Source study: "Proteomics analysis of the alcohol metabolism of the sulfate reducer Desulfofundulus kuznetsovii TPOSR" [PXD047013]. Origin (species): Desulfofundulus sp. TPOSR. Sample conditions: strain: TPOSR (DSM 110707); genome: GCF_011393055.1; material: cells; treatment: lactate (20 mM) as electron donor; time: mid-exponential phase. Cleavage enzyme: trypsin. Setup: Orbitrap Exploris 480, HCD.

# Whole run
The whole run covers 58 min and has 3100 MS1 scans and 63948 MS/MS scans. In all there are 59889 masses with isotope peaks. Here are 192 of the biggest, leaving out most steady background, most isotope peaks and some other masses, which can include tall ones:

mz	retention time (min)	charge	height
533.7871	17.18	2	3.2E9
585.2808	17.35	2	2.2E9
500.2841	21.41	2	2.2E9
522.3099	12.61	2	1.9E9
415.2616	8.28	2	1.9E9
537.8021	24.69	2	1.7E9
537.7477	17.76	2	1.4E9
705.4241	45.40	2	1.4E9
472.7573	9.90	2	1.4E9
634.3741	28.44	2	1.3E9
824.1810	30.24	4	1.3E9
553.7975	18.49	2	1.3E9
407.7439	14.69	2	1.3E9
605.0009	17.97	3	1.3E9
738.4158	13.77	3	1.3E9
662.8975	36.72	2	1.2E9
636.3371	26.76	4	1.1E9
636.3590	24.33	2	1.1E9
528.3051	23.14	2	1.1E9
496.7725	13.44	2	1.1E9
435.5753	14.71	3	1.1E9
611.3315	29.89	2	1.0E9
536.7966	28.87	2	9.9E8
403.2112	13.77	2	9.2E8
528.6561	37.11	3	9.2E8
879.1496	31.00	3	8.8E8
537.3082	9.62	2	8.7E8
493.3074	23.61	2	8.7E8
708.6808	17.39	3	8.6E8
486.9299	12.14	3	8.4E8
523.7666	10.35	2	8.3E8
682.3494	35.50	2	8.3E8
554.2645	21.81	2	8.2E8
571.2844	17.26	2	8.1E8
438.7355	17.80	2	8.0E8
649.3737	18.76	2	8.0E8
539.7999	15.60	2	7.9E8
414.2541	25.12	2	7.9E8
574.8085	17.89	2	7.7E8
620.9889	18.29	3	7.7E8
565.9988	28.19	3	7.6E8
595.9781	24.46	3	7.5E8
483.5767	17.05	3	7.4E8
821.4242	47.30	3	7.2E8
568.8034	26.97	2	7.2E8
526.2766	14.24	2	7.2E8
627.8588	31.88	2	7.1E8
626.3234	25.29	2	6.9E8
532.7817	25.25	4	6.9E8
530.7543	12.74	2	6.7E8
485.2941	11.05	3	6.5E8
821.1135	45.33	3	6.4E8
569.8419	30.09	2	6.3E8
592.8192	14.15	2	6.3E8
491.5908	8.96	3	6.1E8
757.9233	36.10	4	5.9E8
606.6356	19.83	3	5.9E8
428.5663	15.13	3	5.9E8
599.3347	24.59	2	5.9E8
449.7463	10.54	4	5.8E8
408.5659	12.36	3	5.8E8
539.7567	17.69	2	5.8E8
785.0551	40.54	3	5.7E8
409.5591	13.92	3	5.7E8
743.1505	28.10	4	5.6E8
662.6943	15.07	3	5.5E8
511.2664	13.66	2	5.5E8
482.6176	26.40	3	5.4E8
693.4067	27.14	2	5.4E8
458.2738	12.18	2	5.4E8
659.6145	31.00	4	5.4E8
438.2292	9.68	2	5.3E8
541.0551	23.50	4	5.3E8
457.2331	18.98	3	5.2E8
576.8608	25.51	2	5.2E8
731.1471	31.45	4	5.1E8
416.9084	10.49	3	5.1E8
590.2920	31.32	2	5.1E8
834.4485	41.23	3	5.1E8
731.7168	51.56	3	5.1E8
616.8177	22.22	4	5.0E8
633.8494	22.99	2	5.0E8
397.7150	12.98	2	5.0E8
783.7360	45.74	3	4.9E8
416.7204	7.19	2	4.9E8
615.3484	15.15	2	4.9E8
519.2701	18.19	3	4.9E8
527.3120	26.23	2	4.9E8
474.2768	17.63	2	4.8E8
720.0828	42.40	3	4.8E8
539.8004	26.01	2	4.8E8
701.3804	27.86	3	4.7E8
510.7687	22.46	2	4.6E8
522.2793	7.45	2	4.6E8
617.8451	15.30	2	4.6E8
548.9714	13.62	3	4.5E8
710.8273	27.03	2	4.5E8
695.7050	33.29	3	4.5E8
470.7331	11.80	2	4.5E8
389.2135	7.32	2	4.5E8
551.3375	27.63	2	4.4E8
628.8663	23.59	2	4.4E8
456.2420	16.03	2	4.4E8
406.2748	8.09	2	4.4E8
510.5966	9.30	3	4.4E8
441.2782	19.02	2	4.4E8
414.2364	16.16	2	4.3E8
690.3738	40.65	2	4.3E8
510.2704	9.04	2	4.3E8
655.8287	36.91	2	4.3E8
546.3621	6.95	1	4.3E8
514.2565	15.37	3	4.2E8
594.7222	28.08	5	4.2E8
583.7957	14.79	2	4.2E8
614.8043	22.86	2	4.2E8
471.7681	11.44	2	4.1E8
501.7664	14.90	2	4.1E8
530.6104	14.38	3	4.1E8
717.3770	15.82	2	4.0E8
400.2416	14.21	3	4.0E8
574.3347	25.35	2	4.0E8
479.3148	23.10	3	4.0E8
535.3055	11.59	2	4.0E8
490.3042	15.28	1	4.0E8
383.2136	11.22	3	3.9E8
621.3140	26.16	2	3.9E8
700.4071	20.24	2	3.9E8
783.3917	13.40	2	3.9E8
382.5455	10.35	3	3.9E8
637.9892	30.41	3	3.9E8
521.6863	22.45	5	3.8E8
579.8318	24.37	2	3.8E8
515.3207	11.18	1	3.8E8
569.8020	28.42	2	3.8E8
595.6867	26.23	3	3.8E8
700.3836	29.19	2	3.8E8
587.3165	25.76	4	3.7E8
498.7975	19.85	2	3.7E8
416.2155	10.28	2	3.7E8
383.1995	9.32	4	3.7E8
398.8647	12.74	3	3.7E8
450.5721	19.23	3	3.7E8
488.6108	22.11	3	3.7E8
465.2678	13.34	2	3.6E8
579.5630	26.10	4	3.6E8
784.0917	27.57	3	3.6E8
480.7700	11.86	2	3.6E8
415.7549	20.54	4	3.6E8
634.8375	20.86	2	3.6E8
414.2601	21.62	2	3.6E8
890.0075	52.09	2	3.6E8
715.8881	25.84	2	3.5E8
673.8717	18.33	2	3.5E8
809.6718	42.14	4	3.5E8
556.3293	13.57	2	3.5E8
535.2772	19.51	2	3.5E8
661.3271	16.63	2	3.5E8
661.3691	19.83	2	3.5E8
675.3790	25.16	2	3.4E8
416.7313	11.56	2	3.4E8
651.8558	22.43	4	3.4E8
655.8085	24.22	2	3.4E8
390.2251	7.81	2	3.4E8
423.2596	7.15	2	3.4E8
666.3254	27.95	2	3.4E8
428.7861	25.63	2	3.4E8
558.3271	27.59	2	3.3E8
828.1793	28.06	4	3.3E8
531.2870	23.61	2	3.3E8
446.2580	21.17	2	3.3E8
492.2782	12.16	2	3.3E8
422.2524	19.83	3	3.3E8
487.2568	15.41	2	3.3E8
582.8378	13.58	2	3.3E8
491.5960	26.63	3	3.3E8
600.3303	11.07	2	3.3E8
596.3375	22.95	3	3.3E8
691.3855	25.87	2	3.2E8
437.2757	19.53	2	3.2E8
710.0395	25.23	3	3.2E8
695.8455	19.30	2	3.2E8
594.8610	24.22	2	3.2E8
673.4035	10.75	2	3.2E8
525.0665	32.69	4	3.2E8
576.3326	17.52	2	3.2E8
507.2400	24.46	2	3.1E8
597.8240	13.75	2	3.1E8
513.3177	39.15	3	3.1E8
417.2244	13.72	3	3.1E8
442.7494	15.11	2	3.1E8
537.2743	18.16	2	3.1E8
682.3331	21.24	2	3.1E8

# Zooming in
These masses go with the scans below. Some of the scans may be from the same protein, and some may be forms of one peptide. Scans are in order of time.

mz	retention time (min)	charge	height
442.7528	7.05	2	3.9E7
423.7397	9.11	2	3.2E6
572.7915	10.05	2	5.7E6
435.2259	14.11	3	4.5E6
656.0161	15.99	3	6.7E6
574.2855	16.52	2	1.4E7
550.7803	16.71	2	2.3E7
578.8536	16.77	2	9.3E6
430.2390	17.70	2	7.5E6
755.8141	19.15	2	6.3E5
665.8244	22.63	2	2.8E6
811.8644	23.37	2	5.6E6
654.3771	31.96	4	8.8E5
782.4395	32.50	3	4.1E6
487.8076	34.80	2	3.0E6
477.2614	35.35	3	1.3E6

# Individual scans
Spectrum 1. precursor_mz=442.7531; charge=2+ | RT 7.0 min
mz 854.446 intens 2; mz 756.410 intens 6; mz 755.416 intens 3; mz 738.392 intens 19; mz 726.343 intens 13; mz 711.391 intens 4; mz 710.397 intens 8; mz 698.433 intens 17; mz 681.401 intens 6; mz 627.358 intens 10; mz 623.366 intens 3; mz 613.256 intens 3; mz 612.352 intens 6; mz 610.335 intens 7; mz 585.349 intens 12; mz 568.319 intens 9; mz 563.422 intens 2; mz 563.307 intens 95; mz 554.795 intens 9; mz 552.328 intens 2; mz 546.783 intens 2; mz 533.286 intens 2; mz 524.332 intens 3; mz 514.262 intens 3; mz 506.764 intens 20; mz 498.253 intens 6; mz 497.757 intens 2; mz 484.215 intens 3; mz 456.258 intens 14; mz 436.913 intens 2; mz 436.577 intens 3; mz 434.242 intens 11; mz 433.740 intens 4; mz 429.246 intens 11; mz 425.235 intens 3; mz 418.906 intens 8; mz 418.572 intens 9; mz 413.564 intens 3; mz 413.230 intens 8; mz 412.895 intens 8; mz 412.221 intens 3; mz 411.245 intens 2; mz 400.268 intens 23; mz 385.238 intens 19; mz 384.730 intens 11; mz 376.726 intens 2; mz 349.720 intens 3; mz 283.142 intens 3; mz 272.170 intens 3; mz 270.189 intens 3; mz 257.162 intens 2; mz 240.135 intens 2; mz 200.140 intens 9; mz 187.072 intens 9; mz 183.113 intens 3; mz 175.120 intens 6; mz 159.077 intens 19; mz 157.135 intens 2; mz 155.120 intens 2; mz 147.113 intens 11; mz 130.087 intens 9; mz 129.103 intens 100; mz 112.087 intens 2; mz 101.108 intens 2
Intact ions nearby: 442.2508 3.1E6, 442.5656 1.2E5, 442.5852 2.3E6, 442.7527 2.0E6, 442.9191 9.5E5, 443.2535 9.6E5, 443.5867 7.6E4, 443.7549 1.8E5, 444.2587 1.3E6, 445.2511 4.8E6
Labelled peaks: 147.11 = y1 +K | 429.25 = y4 +PGQ | 585.35 = y5 +R | 698.43 = y6 +I | 349.72 = y6 2+ | 385.24 = y7 2+ +A | 187.07 = b2 +DA | 456.26 = b4 +IR | 610.34 = b6 +PG | 738.39 = b7 +Q | 129.10 = y1-H2O | 130.09 = y1-NH3 | 257.16 = y2-H2O | 412.22 = y4-NH3 | 568.32 = y5-NH3 | 681.40 = y6-NH3 | 376.73 = y7-NH3 2+ | 159.08 = a2 | 710.40 = a7 | 434.24 = precursor-NH3 2+ | 283.14 = internal PGQ | 101.11 = immonium K | 112.09 = immonium R-NH3
Best match: DAIRPGQK
Certainty: 99%
Protein: Adenine phosphoribosyltransferase (apt, A0A1M6LXN9, Desulfofundulus thermosubterraneus)

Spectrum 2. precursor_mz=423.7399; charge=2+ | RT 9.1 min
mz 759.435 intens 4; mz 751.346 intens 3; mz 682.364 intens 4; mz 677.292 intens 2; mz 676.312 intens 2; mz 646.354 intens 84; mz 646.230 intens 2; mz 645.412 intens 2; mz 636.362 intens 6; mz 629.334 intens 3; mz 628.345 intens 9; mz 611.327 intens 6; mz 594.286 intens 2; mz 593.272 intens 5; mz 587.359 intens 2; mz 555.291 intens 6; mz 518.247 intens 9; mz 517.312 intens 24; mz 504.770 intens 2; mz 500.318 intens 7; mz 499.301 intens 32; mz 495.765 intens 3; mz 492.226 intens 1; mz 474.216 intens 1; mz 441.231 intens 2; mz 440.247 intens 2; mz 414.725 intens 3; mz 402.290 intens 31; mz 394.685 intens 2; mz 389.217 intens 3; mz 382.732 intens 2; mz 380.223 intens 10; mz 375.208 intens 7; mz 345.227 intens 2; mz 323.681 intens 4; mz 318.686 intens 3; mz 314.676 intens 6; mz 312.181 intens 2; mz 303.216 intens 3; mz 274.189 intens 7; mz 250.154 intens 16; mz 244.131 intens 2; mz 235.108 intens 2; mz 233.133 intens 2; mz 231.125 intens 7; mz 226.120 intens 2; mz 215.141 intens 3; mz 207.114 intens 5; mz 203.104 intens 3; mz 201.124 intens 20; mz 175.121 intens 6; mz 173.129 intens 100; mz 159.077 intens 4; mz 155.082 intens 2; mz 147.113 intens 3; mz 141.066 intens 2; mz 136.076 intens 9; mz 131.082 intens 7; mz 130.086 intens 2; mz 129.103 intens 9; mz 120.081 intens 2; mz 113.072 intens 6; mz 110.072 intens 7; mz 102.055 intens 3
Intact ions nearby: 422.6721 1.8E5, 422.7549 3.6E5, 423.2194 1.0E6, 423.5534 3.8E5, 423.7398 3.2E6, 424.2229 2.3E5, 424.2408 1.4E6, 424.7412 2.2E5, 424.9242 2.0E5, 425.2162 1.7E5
Labelled peaks: 147.11 = y1 +K | 303.22 = y2 +R | 517.31 = y4 +DV | 646.35 = y5 +E | 323.68 = y5 2+ | 759.44 = y6 +L | 380.22 = y6 2+ | 201.12 = b2 +SL | 129.10 = y1-H2O | 130.09 = y1-NH3 | 499.30 = y4-H2O | 250.15 = y4-H2O 2+ | 628.35 = y5-H2O | 629.33 = y5-NH3 | 314.68 = y5-H2O 2+ | 173.13 = a2 | 102.06 = immonium E
Best match: SLEDVRK
Certainty: 99%
Protein: DNA-binding transcriptional regulator, XRE-family HTH domain (SAMN02745219_02673, A0A1M6JQU1, Desulfofundulus thermosubterraneus)

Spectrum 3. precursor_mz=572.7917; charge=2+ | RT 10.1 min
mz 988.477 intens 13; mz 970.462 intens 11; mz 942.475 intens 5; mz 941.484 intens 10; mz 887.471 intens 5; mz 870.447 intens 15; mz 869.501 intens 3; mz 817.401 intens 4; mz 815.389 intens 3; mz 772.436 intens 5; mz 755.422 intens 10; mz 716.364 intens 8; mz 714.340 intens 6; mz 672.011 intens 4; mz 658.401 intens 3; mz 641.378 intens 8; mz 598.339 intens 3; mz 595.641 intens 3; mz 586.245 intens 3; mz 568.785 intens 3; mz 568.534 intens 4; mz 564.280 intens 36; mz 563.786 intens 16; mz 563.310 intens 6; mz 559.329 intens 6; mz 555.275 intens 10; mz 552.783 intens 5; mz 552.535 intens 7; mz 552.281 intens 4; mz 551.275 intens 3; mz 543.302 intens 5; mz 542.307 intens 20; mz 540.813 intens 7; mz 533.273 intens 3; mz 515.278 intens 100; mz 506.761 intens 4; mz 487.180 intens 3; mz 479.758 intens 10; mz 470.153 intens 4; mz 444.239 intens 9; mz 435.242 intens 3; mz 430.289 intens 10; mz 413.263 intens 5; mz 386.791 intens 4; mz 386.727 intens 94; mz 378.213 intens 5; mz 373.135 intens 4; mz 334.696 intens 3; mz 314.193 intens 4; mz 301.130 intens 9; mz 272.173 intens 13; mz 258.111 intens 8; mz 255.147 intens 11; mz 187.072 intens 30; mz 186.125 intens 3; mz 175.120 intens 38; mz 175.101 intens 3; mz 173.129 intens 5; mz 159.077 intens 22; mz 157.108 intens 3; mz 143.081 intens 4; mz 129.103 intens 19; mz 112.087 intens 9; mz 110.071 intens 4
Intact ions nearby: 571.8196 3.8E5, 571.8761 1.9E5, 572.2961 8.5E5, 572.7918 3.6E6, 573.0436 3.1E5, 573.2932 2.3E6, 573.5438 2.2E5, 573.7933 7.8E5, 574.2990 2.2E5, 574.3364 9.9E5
Labelled peaks: 175.12 = y1 +R | 430.29 = y3 +VR | 559.33 = y4 +E | 658.40 = y5 +V | 772.44 = y6 +N | 386.73 = y6 2+ | 887.47 = y7 +D | 444.24 = y7 2+ | 479.76 = y8 2+ +A | 515.28 = y9 2+ +A | 187.07 = b2 +DA | 258.11 = b3 +A | 373.14 = b4 +D | 487.18 = b5 +N | 586.25 = b6 +V | 970.46 = b9 +EVR | 157.11 = y1-H2O | 314.19 = y2-NH3 | 413.26 = y3-NH3 | 542.31 = y4-NH3 | 641.38 = y5-NH3 | 755.42 = y6-NH3 | 378.21 = y6-NH3 2+ | 870.45 = y7-NH3 | 941.48 = y8-NH3 | 506.76 = y9-NH3 2+ | 470.15 = b5-NH3 | 159.08 = a2 | 563.79 = precursor-H2O 2+ | 564.28 = precursor-NH3 2+ | 143.08 = internal AA | 112.09 = immonium R-NH3
Best match: DAADNVEVRR
Certainty: 99%
Protein: Serine--tRNA ligase (serS, A0A1M6LFE2, Desulfofundulus thermosubterraneus)

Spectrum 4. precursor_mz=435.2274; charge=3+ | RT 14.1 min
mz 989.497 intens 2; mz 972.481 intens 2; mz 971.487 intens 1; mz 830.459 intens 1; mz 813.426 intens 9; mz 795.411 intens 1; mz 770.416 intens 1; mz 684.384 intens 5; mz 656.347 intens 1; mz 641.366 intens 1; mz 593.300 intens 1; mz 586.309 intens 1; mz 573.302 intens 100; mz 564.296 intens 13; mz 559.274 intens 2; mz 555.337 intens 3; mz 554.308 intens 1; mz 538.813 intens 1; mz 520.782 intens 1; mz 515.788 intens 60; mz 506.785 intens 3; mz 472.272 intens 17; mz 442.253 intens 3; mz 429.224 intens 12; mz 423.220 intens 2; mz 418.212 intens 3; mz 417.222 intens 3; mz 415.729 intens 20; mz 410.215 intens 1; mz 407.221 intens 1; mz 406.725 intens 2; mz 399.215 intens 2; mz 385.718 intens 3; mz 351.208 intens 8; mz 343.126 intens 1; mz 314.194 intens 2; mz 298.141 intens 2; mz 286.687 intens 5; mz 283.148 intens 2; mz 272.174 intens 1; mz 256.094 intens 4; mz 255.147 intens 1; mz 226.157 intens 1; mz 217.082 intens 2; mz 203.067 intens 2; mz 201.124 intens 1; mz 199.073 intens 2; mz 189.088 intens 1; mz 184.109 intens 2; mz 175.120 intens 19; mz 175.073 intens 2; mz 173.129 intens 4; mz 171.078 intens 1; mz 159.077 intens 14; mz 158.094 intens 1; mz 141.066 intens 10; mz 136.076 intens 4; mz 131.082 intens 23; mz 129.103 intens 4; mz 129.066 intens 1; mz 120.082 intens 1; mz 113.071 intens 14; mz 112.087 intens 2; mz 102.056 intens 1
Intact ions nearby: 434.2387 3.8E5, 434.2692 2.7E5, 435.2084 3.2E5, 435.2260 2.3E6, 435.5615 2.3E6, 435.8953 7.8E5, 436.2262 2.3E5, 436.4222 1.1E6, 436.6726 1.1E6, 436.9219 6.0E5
Labelled peaks: 175.12 = y1 +R | 286.69 = y4 2+ +IQR | 351.21 = y5 2+ +E | 830.46 = y6 +E | 415.73 = y6 2+ | 472.27 = y7 2+ +I | 515.79 = y8 2+ +S | 573.30 = y9 2+ +D | 159.08 = b2 +GT | 158.09 = y1-NH3 | 314.19 = y2-NH3 | 442.25 = y3-NH3 | 555.34 = y4-NH3 | 684.38 = y5-NH3 | 813.43 = y6-NH3 | 406.73 = y6-H2O 2+ | 506.79 = y8-H2O 2+ | 564.30 = y9-H2O 2+ | 141.07 = b2-H2O | 256.09 = b3-H2O | 343.13 = b4-H2O | 131.08 = a2 | 429.22 = precursor-H2O 3+ | 173.13 = internal SI-CO | 175.07 = internal DS-CO | 189.09 = internal TD-CO | 199.07 = internal TD-H2O | 201.12 = internal SI | 203.07 = internal DS | 217.08 = internal TD | 102.06 = immonium E | 112.09 = immonium R-NH3
Best match: GTDSIEEIQRR
Certainty: 99%
Protein: Guanylate kinase (gmk, A0A1M6BQT3, Desulfofundulus thermosubterraneus)

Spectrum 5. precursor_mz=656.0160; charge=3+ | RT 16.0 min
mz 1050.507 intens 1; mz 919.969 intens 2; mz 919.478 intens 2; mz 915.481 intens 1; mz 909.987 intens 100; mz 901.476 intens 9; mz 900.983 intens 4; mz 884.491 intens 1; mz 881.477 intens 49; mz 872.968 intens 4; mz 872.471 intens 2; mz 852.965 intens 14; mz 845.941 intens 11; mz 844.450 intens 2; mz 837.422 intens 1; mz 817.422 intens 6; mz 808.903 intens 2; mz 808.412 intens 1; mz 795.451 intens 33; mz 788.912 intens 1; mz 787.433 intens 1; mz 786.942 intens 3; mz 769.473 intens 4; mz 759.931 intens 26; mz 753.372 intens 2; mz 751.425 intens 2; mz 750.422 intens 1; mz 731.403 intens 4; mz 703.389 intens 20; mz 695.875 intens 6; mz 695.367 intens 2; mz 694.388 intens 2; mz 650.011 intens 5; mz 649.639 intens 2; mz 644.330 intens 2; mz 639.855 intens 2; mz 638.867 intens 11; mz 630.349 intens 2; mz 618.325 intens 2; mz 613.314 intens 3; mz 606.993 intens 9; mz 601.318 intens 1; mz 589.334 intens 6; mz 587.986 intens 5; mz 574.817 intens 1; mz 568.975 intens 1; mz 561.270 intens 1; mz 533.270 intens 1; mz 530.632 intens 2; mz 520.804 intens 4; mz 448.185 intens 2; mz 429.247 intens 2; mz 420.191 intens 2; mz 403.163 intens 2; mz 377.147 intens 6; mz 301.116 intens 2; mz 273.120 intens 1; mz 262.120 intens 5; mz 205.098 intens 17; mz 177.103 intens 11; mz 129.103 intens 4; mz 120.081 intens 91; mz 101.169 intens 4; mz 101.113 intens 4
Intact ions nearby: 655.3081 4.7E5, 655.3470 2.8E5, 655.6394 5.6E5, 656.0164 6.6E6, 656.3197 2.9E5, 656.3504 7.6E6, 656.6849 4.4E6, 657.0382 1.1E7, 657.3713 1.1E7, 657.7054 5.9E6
Labelled peaks: 429.25 = y4 | 769.47 = y7 +AIR | 884.49 = y8 +D | 520.80 = y9 2+ +R | 589.33 = y10 2+ +H | 638.87 = y11 2+ +V | 703.39 = y12 2+ +E | 759.93 = y13 2+ +L | 795.45 = y14 2+ +A | 852.97 = y15 2+ +D | 568.98 = y15 3+ | 881.48 = y16 2+ +G | 587.99 = y16 3+ | 909.99 = y17 2+ +G | 606.99 = y17 3+ | 205.10 = b2 +FG | 262.12 = b3 +G | 377.15 = b4 +D | 448.19 = b5 +A | 561.27 = b6 +L | 129.10 = y1-H2O | 630.35 = y11-NH3 2+ | 694.39 = y12-H2O 2+ | 751.43 = y13-NH3 2+ | 786.94 = y14-NH3 2+ | 844.45 = y15-NH3 2+ | 872.47 = y16-H2O 2+ | 872.97 = y16-NH3 2+ | 900.98 = y17-H2O 2+ | 901.48 = y17-NH3 2+ | 177.10 = a2 | 420.19 = a5 | 650.01 = precursor-H2O 3+ | 301.12 = internal GGDA | 120.08 = immonium F
Best match: FGGDALEVHRDAIRPGQK
Certainty: 99%
Protein: Adenine phosphoribosyltransferase (apt, A0A1M6LXN9, Desulfofundulus thermosubterraneus)

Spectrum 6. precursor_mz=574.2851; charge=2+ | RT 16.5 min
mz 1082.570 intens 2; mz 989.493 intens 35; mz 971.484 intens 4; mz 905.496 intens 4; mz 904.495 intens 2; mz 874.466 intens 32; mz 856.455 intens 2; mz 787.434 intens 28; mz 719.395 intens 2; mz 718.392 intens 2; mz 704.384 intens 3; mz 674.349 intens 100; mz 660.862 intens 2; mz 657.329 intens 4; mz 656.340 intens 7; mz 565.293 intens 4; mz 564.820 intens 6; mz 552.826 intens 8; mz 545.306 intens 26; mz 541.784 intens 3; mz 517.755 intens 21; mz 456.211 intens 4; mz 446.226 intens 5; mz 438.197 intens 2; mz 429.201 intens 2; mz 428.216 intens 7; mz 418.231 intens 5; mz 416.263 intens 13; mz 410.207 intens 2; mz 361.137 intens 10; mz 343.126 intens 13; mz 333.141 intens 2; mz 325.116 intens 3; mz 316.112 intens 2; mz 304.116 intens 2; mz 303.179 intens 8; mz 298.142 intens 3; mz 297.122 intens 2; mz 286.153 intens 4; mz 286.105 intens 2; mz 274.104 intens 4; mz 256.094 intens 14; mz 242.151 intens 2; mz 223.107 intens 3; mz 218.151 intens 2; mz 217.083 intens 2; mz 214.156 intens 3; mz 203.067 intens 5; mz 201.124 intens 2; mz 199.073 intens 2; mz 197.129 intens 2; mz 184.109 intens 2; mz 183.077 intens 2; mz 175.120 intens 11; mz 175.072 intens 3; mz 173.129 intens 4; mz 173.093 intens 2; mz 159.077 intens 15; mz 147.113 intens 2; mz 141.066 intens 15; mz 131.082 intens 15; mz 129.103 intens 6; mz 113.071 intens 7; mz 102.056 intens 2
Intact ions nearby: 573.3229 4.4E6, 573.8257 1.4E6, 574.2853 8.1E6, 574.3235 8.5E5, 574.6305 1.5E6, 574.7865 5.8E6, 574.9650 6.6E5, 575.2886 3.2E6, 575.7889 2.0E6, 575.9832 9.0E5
Compared with scan 4, this peptide measures about 156.10 Da lighter. The peaks in common include scan 4's b2 and y1. Moved by the same mass: that scan's y6 to 674.35 (y5 here).
Labelled peaks: 175.12 = y1 +R | 303.18 = y2 +Q | 416.26 = y3 +I | 545.31 = y4 +E | 674.35 = y5 +E | 787.43 = y6 +I | 874.47 = y7 +S | 989.49 = y8 +D | 159.08 = b2 +GT | 274.10 = b3 +D | 361.14 = b4 +S | 286.15 = y2-NH3 | 656.34 = y5-H2O | 657.33 = y5-NH3 | 856.46 = y7-H2O | 971.48 = y8-H2O | 141.07 = b2-H2O | 256.09 = b3-H2O | 343.13 = b4-H2O | 456.21 = b5-H2O | 131.08 = a2 | 333.14 = a4 | 173.13 = internal SI-CO | 175.07 = internal DS-CO | 199.07 = internal TD-H2O | 201.12 = internal SI | 203.07 = internal DS | 214.16 = internal IQ-CO | 217.08 = internal TD | 242.15 = internal IQ | 286.11 = internal TDS-H2O | 304.12 = internal TDS | 102.06 = immonium E
Best match: GTDSIEEIQR
Certainty: 99%
Protein: Guanylate kinase (gmk, A0A1M6BQT3, Desulfofundulus thermosubterraneus)

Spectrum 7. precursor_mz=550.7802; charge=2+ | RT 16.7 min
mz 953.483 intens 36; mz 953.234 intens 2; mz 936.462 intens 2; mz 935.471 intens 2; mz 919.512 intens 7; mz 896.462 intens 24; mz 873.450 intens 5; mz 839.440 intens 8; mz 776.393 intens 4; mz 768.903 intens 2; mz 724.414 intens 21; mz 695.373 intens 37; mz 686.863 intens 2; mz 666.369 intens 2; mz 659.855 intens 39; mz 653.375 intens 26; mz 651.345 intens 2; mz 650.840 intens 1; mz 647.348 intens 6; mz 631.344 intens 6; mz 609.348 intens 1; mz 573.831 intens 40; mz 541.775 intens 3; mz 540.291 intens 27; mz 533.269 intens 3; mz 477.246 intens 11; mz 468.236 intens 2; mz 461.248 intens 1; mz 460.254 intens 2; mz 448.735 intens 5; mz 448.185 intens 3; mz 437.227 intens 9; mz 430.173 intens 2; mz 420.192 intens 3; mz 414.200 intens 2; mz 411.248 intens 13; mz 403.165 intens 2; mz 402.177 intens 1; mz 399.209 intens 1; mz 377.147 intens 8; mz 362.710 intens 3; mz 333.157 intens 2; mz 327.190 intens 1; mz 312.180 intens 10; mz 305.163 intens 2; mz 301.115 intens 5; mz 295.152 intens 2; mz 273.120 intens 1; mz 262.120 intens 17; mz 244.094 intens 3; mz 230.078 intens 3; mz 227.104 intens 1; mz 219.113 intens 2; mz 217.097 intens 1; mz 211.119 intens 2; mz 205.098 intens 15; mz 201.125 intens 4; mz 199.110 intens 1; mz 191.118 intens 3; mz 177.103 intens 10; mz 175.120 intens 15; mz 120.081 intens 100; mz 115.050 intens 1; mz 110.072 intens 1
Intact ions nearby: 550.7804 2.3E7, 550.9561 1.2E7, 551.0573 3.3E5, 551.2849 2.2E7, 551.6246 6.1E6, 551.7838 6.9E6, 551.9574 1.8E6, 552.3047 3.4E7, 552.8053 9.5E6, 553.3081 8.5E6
Compared with scan 5, this peptide measures about 865.48 Da lighter. Recurring here: that scan's b2, b3, b4 and b5. Moved by the same mass, divided by the ion's charge: that scan's y13 2+ to 327.19 (y5 2+ here), y14 2+ to 362.71 (y6 2+ here), y16 2+ to 448.74 (y8 2+ here), y17 2+ to 477.25 (y9 2+ here).
Labelled peaks: 175.12 = y1 +R | 312.18 = y2 +H | 411.25 = y3 +V | 540.29 = y4 +E | 653.38 = y5 +L | 327.19 = y5 2+ | 724.41 = y6 +A | 362.71 = y6 2+ | 839.44 = y7 +D | 896.46 = y8 +G | 448.74 = y8 2+ | 953.48 = y9 +G | 477.25 = y9 2+ | 205.10 = b2 +FG | 262.12 = b3 +G | 377.15 = b4 +D | 448.19 = b5 +A | 295.15 = y2-NH3 | 935.47 = y9-H2O | 936.46 = y9-NH3 | 468.24 = y9-H2O 2+ | 430.17 = b5-H2O | 177.10 = a2 | 420.19 = a5 | 541.78 = precursor-H2O 2+ | 115.05 = internal GG | 230.08 = internal GGD | 244.09 = internal GDA | 301.12 = internal GGDA | 110.07 = immonium H | 120.08 = immonium F
Best match: FGGDALEVHR
Certainty: 99%
Protein: Adenine phosphoribosyltransferase (apt, A0A1M6LXN9, Desulfofundulus thermosubterraneus)

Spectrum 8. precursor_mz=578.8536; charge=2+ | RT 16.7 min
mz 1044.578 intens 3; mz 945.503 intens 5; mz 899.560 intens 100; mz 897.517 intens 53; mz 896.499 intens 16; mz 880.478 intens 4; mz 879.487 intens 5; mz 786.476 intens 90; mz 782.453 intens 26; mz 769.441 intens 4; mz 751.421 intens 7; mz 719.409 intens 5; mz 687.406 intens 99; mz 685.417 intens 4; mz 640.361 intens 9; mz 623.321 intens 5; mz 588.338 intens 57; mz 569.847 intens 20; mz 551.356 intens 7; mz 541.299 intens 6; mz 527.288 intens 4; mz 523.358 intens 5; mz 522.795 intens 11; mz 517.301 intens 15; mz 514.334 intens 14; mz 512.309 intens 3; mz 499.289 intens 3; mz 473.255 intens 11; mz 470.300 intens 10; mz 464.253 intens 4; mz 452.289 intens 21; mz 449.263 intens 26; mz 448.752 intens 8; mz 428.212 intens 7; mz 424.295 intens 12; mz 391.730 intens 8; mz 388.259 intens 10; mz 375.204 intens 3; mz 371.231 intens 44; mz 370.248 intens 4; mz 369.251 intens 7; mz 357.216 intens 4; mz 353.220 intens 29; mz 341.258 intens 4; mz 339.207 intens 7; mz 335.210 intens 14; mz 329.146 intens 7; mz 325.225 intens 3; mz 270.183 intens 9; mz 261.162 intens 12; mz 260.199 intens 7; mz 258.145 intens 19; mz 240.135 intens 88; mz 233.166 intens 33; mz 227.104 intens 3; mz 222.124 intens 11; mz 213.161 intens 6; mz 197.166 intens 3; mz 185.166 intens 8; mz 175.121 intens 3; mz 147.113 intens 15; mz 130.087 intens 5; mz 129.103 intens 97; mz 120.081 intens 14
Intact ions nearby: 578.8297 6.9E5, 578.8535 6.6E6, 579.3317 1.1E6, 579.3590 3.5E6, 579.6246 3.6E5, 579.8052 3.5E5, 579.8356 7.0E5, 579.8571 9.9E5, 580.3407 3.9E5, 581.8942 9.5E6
Labelled peaks: 147.11 = y1 +K | 260.20 = y2 +L | 388.26 = y3 +Q | 517.30 = y4 +E | 588.34 = y5 +A | 687.41 = y6 +V | 786.48 = y7 +V | 899.56 = y8 +L | 514.33 = y9 2+ +K | 258.15 = b2 +EK | 371.23 = b3 +L | 470.30 = b4 +V | 769.44 = b7 +VAE | 897.52 = b8 +Q | 449.26 = b8 2+ | 129.10 = y1-H2O | 130.09 = y1-NH3 | 370.25 = y3-H2O | 499.29 = y4-H2O | 240.14 = b2-H2O | 353.22 = b3-H2O | 452.29 = b4-H2O | 551.36 = b5-H2O | 879.49 = b8-H2O | 880.48 = b8-NH3 | 569.85 = precursor-H2O 2+ | 185.17 = internal LV-CO | 213.16 = internal LV | 270.18 = internal VVA | 329.15 = internal AEQ | 341.26 = internal KLV
Best match: EKLVVAEQLK
Certainty: 99%
Protein: a variant or close relative of Serine--tRNA ligase (serS, A0A1M6LFE2, Desulfofundulus thermosubterraneus)

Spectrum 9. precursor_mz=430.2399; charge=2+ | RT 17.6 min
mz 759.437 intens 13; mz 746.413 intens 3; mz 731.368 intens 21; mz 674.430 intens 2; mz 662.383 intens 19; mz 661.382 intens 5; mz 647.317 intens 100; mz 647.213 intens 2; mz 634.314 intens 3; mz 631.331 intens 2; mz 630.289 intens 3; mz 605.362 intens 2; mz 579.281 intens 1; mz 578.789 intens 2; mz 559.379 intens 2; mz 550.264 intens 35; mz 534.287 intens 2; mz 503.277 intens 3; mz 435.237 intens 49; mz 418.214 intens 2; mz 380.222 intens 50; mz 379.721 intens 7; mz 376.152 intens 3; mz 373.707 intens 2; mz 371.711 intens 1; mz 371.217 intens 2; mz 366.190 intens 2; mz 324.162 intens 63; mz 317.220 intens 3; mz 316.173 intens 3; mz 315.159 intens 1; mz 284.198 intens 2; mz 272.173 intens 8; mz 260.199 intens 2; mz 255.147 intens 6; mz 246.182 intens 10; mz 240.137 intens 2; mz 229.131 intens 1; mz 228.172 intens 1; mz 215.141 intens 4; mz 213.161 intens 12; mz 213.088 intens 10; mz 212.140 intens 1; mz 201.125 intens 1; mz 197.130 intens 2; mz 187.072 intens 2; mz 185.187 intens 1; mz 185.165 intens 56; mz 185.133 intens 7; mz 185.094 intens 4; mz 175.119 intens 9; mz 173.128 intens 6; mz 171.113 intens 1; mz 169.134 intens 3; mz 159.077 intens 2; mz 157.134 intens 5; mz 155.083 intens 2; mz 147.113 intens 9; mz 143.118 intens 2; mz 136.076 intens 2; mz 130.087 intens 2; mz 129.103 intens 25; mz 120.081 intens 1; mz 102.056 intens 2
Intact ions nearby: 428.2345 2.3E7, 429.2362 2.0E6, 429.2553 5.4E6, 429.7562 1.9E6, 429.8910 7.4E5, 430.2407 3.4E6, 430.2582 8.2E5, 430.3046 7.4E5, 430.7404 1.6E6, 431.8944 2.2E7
Labelled peaks: 175.12 = y1 +R | 272.17 = y2 +P | 435.24 = y3 +Y | 550.26 = y4 +D | 647.32 = y5 +P | 324.16 = y5 2+ | 213.16 = b2 +VI | 255.15 = y2-NH3 | 418.21 = y3-NH3 | 630.29 = y5-NH3 | 315.16 = y5-H2O 2+ | 185.17 = a2 | 185.09 = internal PD-CO | 213.09 = internal PD | 376.15 = internal PDY | 136.08 = immonium Y
Best match: VIPDYPR
Certainty: 95%
Protein: Adenine phosphoribosyltransferase (apt, A0A1M6LXN9, Desulfofundulus thermosubterraneus)

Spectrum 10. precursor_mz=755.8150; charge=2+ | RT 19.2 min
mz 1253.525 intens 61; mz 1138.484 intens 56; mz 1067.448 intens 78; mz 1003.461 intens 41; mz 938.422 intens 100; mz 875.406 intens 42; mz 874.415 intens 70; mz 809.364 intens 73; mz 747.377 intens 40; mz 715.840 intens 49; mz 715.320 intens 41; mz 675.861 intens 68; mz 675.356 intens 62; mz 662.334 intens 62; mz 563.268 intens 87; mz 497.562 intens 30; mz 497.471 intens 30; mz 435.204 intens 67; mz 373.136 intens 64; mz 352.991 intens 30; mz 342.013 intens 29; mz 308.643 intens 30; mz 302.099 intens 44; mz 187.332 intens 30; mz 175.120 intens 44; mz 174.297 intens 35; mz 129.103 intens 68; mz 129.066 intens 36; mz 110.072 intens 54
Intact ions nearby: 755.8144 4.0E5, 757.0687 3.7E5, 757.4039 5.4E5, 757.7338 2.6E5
Labelled peaks: 175.12 = y1 +R | 435.20 = y3 +EM | 563.27 = y4 +Q | 662.33 = y5 +V | 809.36 = y6 +M[Oxidation] | 938.42 = y7 +E | 1067.45 = y8 +E | 1138.48 = y9 +A | 1253.53 = y10 +D | 129.07 = b2 +AG | 373.14 = b4 +ED | 874.42 = y7-CH4SO | 1003.46 = y8-CH4SO | 302.10 = internal GED
Best match: AGEDAEEM[Oxidation]VQEMR
Certainty: 99%
Protein: Serine--tRNA ligase (serS, A0A1M6LFE2, Desulfofundulus thermosubterraneus)

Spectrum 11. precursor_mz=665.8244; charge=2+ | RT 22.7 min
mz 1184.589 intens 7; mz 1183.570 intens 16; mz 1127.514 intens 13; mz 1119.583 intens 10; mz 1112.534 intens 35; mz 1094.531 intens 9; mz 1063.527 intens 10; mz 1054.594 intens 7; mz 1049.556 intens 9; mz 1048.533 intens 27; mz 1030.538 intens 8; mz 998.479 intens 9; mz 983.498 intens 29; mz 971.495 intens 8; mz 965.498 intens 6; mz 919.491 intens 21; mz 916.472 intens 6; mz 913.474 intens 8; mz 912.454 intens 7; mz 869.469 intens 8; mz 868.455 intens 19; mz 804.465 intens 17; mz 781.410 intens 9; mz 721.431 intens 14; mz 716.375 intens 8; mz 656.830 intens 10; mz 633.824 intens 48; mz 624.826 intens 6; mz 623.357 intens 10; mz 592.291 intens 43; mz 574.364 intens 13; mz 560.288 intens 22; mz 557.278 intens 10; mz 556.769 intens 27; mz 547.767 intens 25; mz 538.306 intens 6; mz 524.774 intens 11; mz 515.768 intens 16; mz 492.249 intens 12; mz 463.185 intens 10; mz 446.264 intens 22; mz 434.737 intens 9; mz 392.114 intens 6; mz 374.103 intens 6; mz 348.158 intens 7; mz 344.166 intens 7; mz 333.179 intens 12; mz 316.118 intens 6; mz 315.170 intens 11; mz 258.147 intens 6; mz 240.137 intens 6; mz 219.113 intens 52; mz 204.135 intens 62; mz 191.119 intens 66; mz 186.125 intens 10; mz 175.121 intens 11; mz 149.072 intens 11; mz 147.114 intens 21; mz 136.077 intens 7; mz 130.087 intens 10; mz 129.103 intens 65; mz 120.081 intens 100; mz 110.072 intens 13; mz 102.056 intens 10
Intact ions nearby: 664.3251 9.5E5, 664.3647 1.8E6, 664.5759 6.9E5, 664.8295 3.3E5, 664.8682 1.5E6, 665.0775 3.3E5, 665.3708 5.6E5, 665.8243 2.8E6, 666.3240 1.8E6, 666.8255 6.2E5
Labelled peaks: 147.11 = y1 +K | 204.14 = y2 +G | 333.18 = y3 +E | 446.26 = y4 +L | 574.36 = y5 +K | 721.43 = y6 +F | 868.46 = y7 +M[Oxidation] | 434.74 = y7 2+ | 983.50 = y8 +D | 492.25 = y8 2+ | 1112.53 = y9 +E | 556.77 = y9 2+ | 1183.57 = y10 +A | 592.29 = y10 2+ | 219.11 = b2 +FA | 348.16 = b3 +E | 463.19 = b4 +D | 998.48 = b8 | 1127.51 = b9 +E | 129.10 = y1-H2O | 130.09 = y1-NH3 | 186.13 = y2-H2O | 315.17 = y3-H2O | 804.47 = y7-CH4SO | 919.49 = y8-CH4SO | 1048.53 = y9-CH4SO | 1094.53 = y9-H2O | 524.77 = y9-CH4SO 2+ | 547.77 = y9-H2O 2+ | 560.29 = y10-CH4SO 2+ | 191.12 = a2 | 633.82 = precursor-CH4SO 2+ | 316.12 = internal AED | 374.10 = internal EDM[Oxidation]-H2O | 392.11 = internal EDM[Oxidation] | 102.06 = immonium E | 120.08 = immonium F
Best match: FAEDM[Oxidation]FKLEGK
Certainty: 99%
Protein: Serine--tRNA ligase (serS, A0A1M6LFE2, Desulfofundulus thermosubterraneus)

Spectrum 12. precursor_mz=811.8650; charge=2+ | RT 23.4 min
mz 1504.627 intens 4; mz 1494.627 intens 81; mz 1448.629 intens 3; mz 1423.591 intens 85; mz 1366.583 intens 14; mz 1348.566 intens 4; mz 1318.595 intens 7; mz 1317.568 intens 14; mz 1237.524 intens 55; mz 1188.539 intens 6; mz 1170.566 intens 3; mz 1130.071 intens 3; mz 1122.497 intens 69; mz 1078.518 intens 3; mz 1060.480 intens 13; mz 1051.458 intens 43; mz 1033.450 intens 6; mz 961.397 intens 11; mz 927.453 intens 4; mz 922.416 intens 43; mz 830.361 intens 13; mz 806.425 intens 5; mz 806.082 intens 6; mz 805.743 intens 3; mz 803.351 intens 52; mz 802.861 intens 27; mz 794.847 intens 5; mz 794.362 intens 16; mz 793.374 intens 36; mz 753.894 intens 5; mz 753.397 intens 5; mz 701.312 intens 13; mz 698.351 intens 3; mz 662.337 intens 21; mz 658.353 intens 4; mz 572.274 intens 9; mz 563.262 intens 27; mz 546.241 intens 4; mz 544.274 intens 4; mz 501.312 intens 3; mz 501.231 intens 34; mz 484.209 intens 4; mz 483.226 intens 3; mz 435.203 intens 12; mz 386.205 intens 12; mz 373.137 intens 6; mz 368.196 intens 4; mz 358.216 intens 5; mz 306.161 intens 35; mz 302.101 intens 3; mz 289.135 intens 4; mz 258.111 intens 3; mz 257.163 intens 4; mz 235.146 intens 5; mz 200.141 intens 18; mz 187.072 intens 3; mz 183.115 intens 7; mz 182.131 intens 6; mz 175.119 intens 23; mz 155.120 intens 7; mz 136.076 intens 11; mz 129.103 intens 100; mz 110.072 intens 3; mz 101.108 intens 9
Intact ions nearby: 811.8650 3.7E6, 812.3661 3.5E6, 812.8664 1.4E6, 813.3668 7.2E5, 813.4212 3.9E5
Against scan 10, this peptide measures about 112.10 Da heavier. Recurring here: scan 10's y1, y3, y4 and y5.
Labelled peaks: 175.12 = y1 +R | 306.16 = y2 +M | 435.20 = y3 +E | 563.26 = y4 +Q | 662.34 = y5 +V | 793.37 = y6 +M | 922.42 = y7 +E | 1051.46 = y8 +E | 1122.50 = y9 +A | 1237.52 = y10 +D | 1366.58 = y11 +E | 1423.59 = y12 +G | 1494.63 = y13 +A | 200.14 = b2 +KA | 257.16 = b3 +G | 386.21 = b4 +E | 501.23 = b5 +D | 572.27 = b6 +A | 701.31 = b7 +E | 830.36 = b8 +E | 961.40 = b9 +M | 1188.54 = b11 +VQ | 1317.57 = b12 +E | 289.14 = y2-NH3 | 546.24 = y4-NH3 | 1033.45 = y8-H2O | 1348.57 = y11-H2O | 182.13 = b2-H2O | 183.12 = b2-NH3 | 368.20 = b4-H2O | 483.23 = b5-H2O | 484.21 = b5-NH3 | 101.11 = a1 | 544.27 = a6 | 802.86 = precursor-H2O 2+ | 803.35 = precursor-NH3 2+ | 187.07 = internal GE | 258.11 = internal QE | 302.10 = internal GED | 373.14 = internal AGED
Best match: KAGEDAEEMVQEMR
Certainty: 99%
Protein: Serine--tRNA ligase (serS, A0A1M6LFE2, Desulfofundulus thermosubterraneus)

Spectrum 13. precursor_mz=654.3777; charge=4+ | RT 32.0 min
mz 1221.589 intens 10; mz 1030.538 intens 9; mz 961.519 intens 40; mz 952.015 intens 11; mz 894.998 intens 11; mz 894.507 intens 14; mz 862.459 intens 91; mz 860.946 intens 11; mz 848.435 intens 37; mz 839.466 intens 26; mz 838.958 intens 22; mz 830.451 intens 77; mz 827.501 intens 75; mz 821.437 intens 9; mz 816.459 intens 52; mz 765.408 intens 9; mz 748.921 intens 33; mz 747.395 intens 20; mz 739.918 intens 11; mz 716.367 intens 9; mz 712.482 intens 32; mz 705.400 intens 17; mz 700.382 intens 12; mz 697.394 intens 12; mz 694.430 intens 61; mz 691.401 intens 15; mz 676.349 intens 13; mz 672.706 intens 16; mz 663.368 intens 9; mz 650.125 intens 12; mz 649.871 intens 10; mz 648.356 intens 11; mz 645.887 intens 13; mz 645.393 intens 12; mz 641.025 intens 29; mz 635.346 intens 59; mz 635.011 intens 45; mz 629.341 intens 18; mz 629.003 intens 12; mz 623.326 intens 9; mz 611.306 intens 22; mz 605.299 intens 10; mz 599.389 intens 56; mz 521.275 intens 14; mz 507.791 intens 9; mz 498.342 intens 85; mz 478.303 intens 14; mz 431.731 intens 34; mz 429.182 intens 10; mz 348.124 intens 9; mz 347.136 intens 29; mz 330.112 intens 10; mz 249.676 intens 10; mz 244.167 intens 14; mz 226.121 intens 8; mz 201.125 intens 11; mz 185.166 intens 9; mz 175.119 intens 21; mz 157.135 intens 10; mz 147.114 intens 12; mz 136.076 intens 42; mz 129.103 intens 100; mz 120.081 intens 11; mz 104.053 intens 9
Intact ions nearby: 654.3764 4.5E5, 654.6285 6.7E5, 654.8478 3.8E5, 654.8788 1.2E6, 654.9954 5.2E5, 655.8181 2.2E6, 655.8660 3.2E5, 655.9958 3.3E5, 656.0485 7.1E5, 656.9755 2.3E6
Labelled peaks: 175.12 = y1 +R | 498.34 = y4 +PLL | 249.68 = y4 2+ | 599.39 = y5 +T | 712.48 = y6 +I | 827.50 = y7 +D | 478.30 = y8 2+ +K | 641.03 = y16 3+ | 694.43 = b6 | 705.40 = b12 2+ | 748.92 = b13 2+ +S | 830.45 = b14 2+ +Y | 894.51 = b15 2+ +K | 952.02 = b16 2+ +D | 635.01 = b16 3+ | 672.71 = b17 3+ +I | 739.92 = b13-H2O 2+ | 821.44 = b14-H2O 2+ | 649.87 = precursor-H2O 4+ | 650.13 = precursor-NH3 4+ | 201.13 = internal IS | 136.08 = immonium Y | 635.35 = b16 3+ isotope
Best match: IRVIPDYPREGISYKDITPLLR
Certainty: 90%
Protein: Adenine phosphoribosyltransferase (apt, A0A1M6LXN9, Desulfofundulus thermosubterraneus)

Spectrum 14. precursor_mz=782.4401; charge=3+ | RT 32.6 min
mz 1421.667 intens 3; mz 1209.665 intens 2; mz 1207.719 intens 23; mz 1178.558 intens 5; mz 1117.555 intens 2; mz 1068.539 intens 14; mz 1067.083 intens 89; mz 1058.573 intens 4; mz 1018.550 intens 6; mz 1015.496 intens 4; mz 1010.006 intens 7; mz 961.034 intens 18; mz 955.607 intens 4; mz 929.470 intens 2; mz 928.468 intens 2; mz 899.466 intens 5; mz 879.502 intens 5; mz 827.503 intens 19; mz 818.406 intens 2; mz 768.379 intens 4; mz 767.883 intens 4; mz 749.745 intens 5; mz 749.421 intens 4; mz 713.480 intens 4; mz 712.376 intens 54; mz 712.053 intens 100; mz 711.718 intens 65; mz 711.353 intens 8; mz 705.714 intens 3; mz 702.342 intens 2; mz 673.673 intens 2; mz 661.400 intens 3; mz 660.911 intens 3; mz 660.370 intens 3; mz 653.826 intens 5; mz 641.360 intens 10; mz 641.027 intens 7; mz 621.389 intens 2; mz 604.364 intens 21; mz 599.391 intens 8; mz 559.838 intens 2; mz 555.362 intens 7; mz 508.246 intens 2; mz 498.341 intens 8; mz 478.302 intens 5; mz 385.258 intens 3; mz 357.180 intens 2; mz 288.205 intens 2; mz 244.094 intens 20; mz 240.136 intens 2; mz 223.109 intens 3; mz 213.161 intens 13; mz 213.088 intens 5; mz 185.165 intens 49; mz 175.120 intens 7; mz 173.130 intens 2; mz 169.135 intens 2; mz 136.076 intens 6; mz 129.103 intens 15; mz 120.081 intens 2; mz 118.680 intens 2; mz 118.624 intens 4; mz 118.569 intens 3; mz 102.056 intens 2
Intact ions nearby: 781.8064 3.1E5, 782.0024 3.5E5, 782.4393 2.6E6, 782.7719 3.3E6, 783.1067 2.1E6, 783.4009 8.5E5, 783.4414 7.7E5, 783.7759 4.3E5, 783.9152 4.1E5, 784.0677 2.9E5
Against scan 13, this peptide measures about 269.18 Da lighter. Shared peaks include that scan's y1, y4, y5, y7 and y8 2+.
Labelled peaks: 175.12 = y1 +R | 288.21 = y2 +L | 498.34 = y4 +PL | 599.39 = y5 +T | 827.50 = y7 +DI | 955.61 = y8 +K | 478.30 = y8 2+ | 559.84 = y9 2+ +Y | 879.50 = y15 2+ | 961.03 = y16 2+ +Y | 1018.55 = y17 2+ +D | 1067.08 = y18 2+ +P | 711.72 = y18 3+ | 213.16 = b2 +VI | 1058.57 = y18-NH3 2+ | 185.17 = a2 | 102.06 = immonium E | 136.08 = immonium Y | 712.05 = y18 3+ isotope
Best match: VIPDYPREGISYKDITPLLR
Certainty: 99%
Protein: Adenine phosphoribosyltransferase (apt, A0A1M6LXN9, Desulfofundulus thermosubterraneus)

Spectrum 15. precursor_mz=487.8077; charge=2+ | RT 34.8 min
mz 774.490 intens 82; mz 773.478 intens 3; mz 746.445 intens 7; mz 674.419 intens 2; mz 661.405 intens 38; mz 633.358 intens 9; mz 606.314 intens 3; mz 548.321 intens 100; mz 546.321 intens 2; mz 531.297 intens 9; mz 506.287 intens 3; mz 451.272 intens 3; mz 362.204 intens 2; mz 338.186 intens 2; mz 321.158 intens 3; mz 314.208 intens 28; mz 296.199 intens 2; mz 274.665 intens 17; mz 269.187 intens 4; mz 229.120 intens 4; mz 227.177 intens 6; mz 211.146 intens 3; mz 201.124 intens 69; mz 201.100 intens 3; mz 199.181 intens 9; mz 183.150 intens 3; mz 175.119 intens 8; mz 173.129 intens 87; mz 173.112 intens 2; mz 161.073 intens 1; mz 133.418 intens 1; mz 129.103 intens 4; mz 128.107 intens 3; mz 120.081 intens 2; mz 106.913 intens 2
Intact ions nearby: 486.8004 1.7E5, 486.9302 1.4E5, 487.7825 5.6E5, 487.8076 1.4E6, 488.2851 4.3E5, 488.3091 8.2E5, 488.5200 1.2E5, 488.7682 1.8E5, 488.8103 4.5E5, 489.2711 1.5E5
Labelled peaks: 175.12 = y1 +R | 338.19 = y2 +Y | 451.27 = y3 +L | 548.32 = y4 +P | 274.67 = y4 2+ | 661.41 = y5 +L | 774.49 = y6 +L | 201.12 = b2 +SI | 314.21 = b3 +L | 321.16 = y2-NH3 | 531.30 = y4-NH3 | 296.20 = b3-H2O | 173.13 = a2 | 183.15 = internal LP-CO | 199.18 = internal IL-CO | 211.15 = internal LP | 227.18 = internal IL
Best match: SILLPLYR
Certainty: 99%
Protein: Uroporphyrinogen decarboxylase (SAMN02745219_03403, A0A1M6MDD7, Desulfofundulus thermosubterraneus)

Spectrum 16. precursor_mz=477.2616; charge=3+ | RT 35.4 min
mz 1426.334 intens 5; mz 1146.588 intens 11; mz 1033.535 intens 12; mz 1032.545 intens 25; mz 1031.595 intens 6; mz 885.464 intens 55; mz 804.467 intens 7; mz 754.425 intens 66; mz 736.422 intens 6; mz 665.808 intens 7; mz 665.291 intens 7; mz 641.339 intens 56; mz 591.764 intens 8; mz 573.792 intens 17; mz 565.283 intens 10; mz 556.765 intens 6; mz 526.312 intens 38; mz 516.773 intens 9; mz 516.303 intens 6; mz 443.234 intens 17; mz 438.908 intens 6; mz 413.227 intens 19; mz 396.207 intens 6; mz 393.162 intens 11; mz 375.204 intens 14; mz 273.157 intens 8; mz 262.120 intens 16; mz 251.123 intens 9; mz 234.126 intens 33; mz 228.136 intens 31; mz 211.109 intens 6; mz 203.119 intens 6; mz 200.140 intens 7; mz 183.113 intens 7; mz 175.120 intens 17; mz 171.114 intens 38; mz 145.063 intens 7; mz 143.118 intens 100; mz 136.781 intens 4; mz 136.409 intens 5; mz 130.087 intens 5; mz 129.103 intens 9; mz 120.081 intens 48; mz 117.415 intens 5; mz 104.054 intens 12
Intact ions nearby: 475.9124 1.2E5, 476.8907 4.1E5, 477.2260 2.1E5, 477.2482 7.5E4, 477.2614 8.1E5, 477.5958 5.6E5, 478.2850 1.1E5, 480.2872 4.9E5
Labelled peaks: 175.12 = y1 +R | 413.23 = y3 +HT | 526.31 = y4 +L | 641.34 = y5 +D | 754.43 = y6 +L | 885.46 = y7 +M | 443.23 = y7 2+ | 1032.55 = y8 +F | 516.77 = y8 2+ | 1146.59 = y9 +N | 573.79 = y9 2+ | 171.11 = b2 +AV | 565.28 = y9-NH3 2+ | 143.12 = a2 | 200.14 = internal IN-CO | 228.14 = internal IN | 234.13 = internal NF-CO | 262.12 = internal NF | 375.20 = internal INF | 393.16 = internal NFM | 104.05 = immonium M | 120.08 = immonium F
Best match: AVINFMLDLHTR
Certainty: 99%
Protein: Serine--tRNA ligase (serS, A0A1M6LFE2, Desulfofundulus thermosubterraneus)

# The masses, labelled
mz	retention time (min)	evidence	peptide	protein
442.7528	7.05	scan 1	DAIRPGQK	apt
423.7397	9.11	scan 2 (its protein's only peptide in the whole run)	SLEDVRK	DNA-binding transcriptional regulator, XRE-family HTH domain (A0A1M6JQU1) (rests on one peptide)
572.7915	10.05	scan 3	DAADNVEVRR	serS
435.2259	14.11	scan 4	GTDSIEEIQRR	gmk
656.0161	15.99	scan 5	FGGDALEVHRDAIRPGQK	apt
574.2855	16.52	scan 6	GTDSIEEIQR	gmk
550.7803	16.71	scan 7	FGGDALEVHR	apt
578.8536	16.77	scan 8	EKLVVAEQLK	a variant or close relative of serS
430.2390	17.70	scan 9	VIPDYPR	apt
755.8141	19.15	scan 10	AGEDAEEM[Oxidation]VQEMR	serS
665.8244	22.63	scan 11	FAEDM[Oxidation]FKLEGK	serS
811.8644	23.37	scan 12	KAGEDAEEMVQEMR	serS
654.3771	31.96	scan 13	IRVIPDYPREGISYKDITPLLR	apt
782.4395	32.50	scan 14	VIPDYPREGISYKDITPLLR	apt
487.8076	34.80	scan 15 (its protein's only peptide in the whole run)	SILLPLYR	Uroporphyrinogen decarboxylase (A0A1M6MDD7) (rests on one peptide)
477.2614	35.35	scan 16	AVINFMLDLHTR	serS

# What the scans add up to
- Scans 1, 5, 7, 9, 13 and 14: 6 peptides of Adenine phosphoribosyltransferase (apt, A0A1M6LXN9, Desulfofundulus thermosubterraneus). These scans cover residues 7-28 and 96-113 of its 172 residues.
- Scans 3, 8, 10, 11, 12 and 16: 6 peptides of Serine--tRNA ligase (serS, A0A1M6LFE2, Desulfofundulus thermosubterraneus) or of its close relatives.
- Scans 4 and 6: 2 peptides of Guanylate kinase (gmk, A0A1M6BQT3, Desulfofundulus thermosubterraneus). These scans cover residues 131-141 of its 202 residues.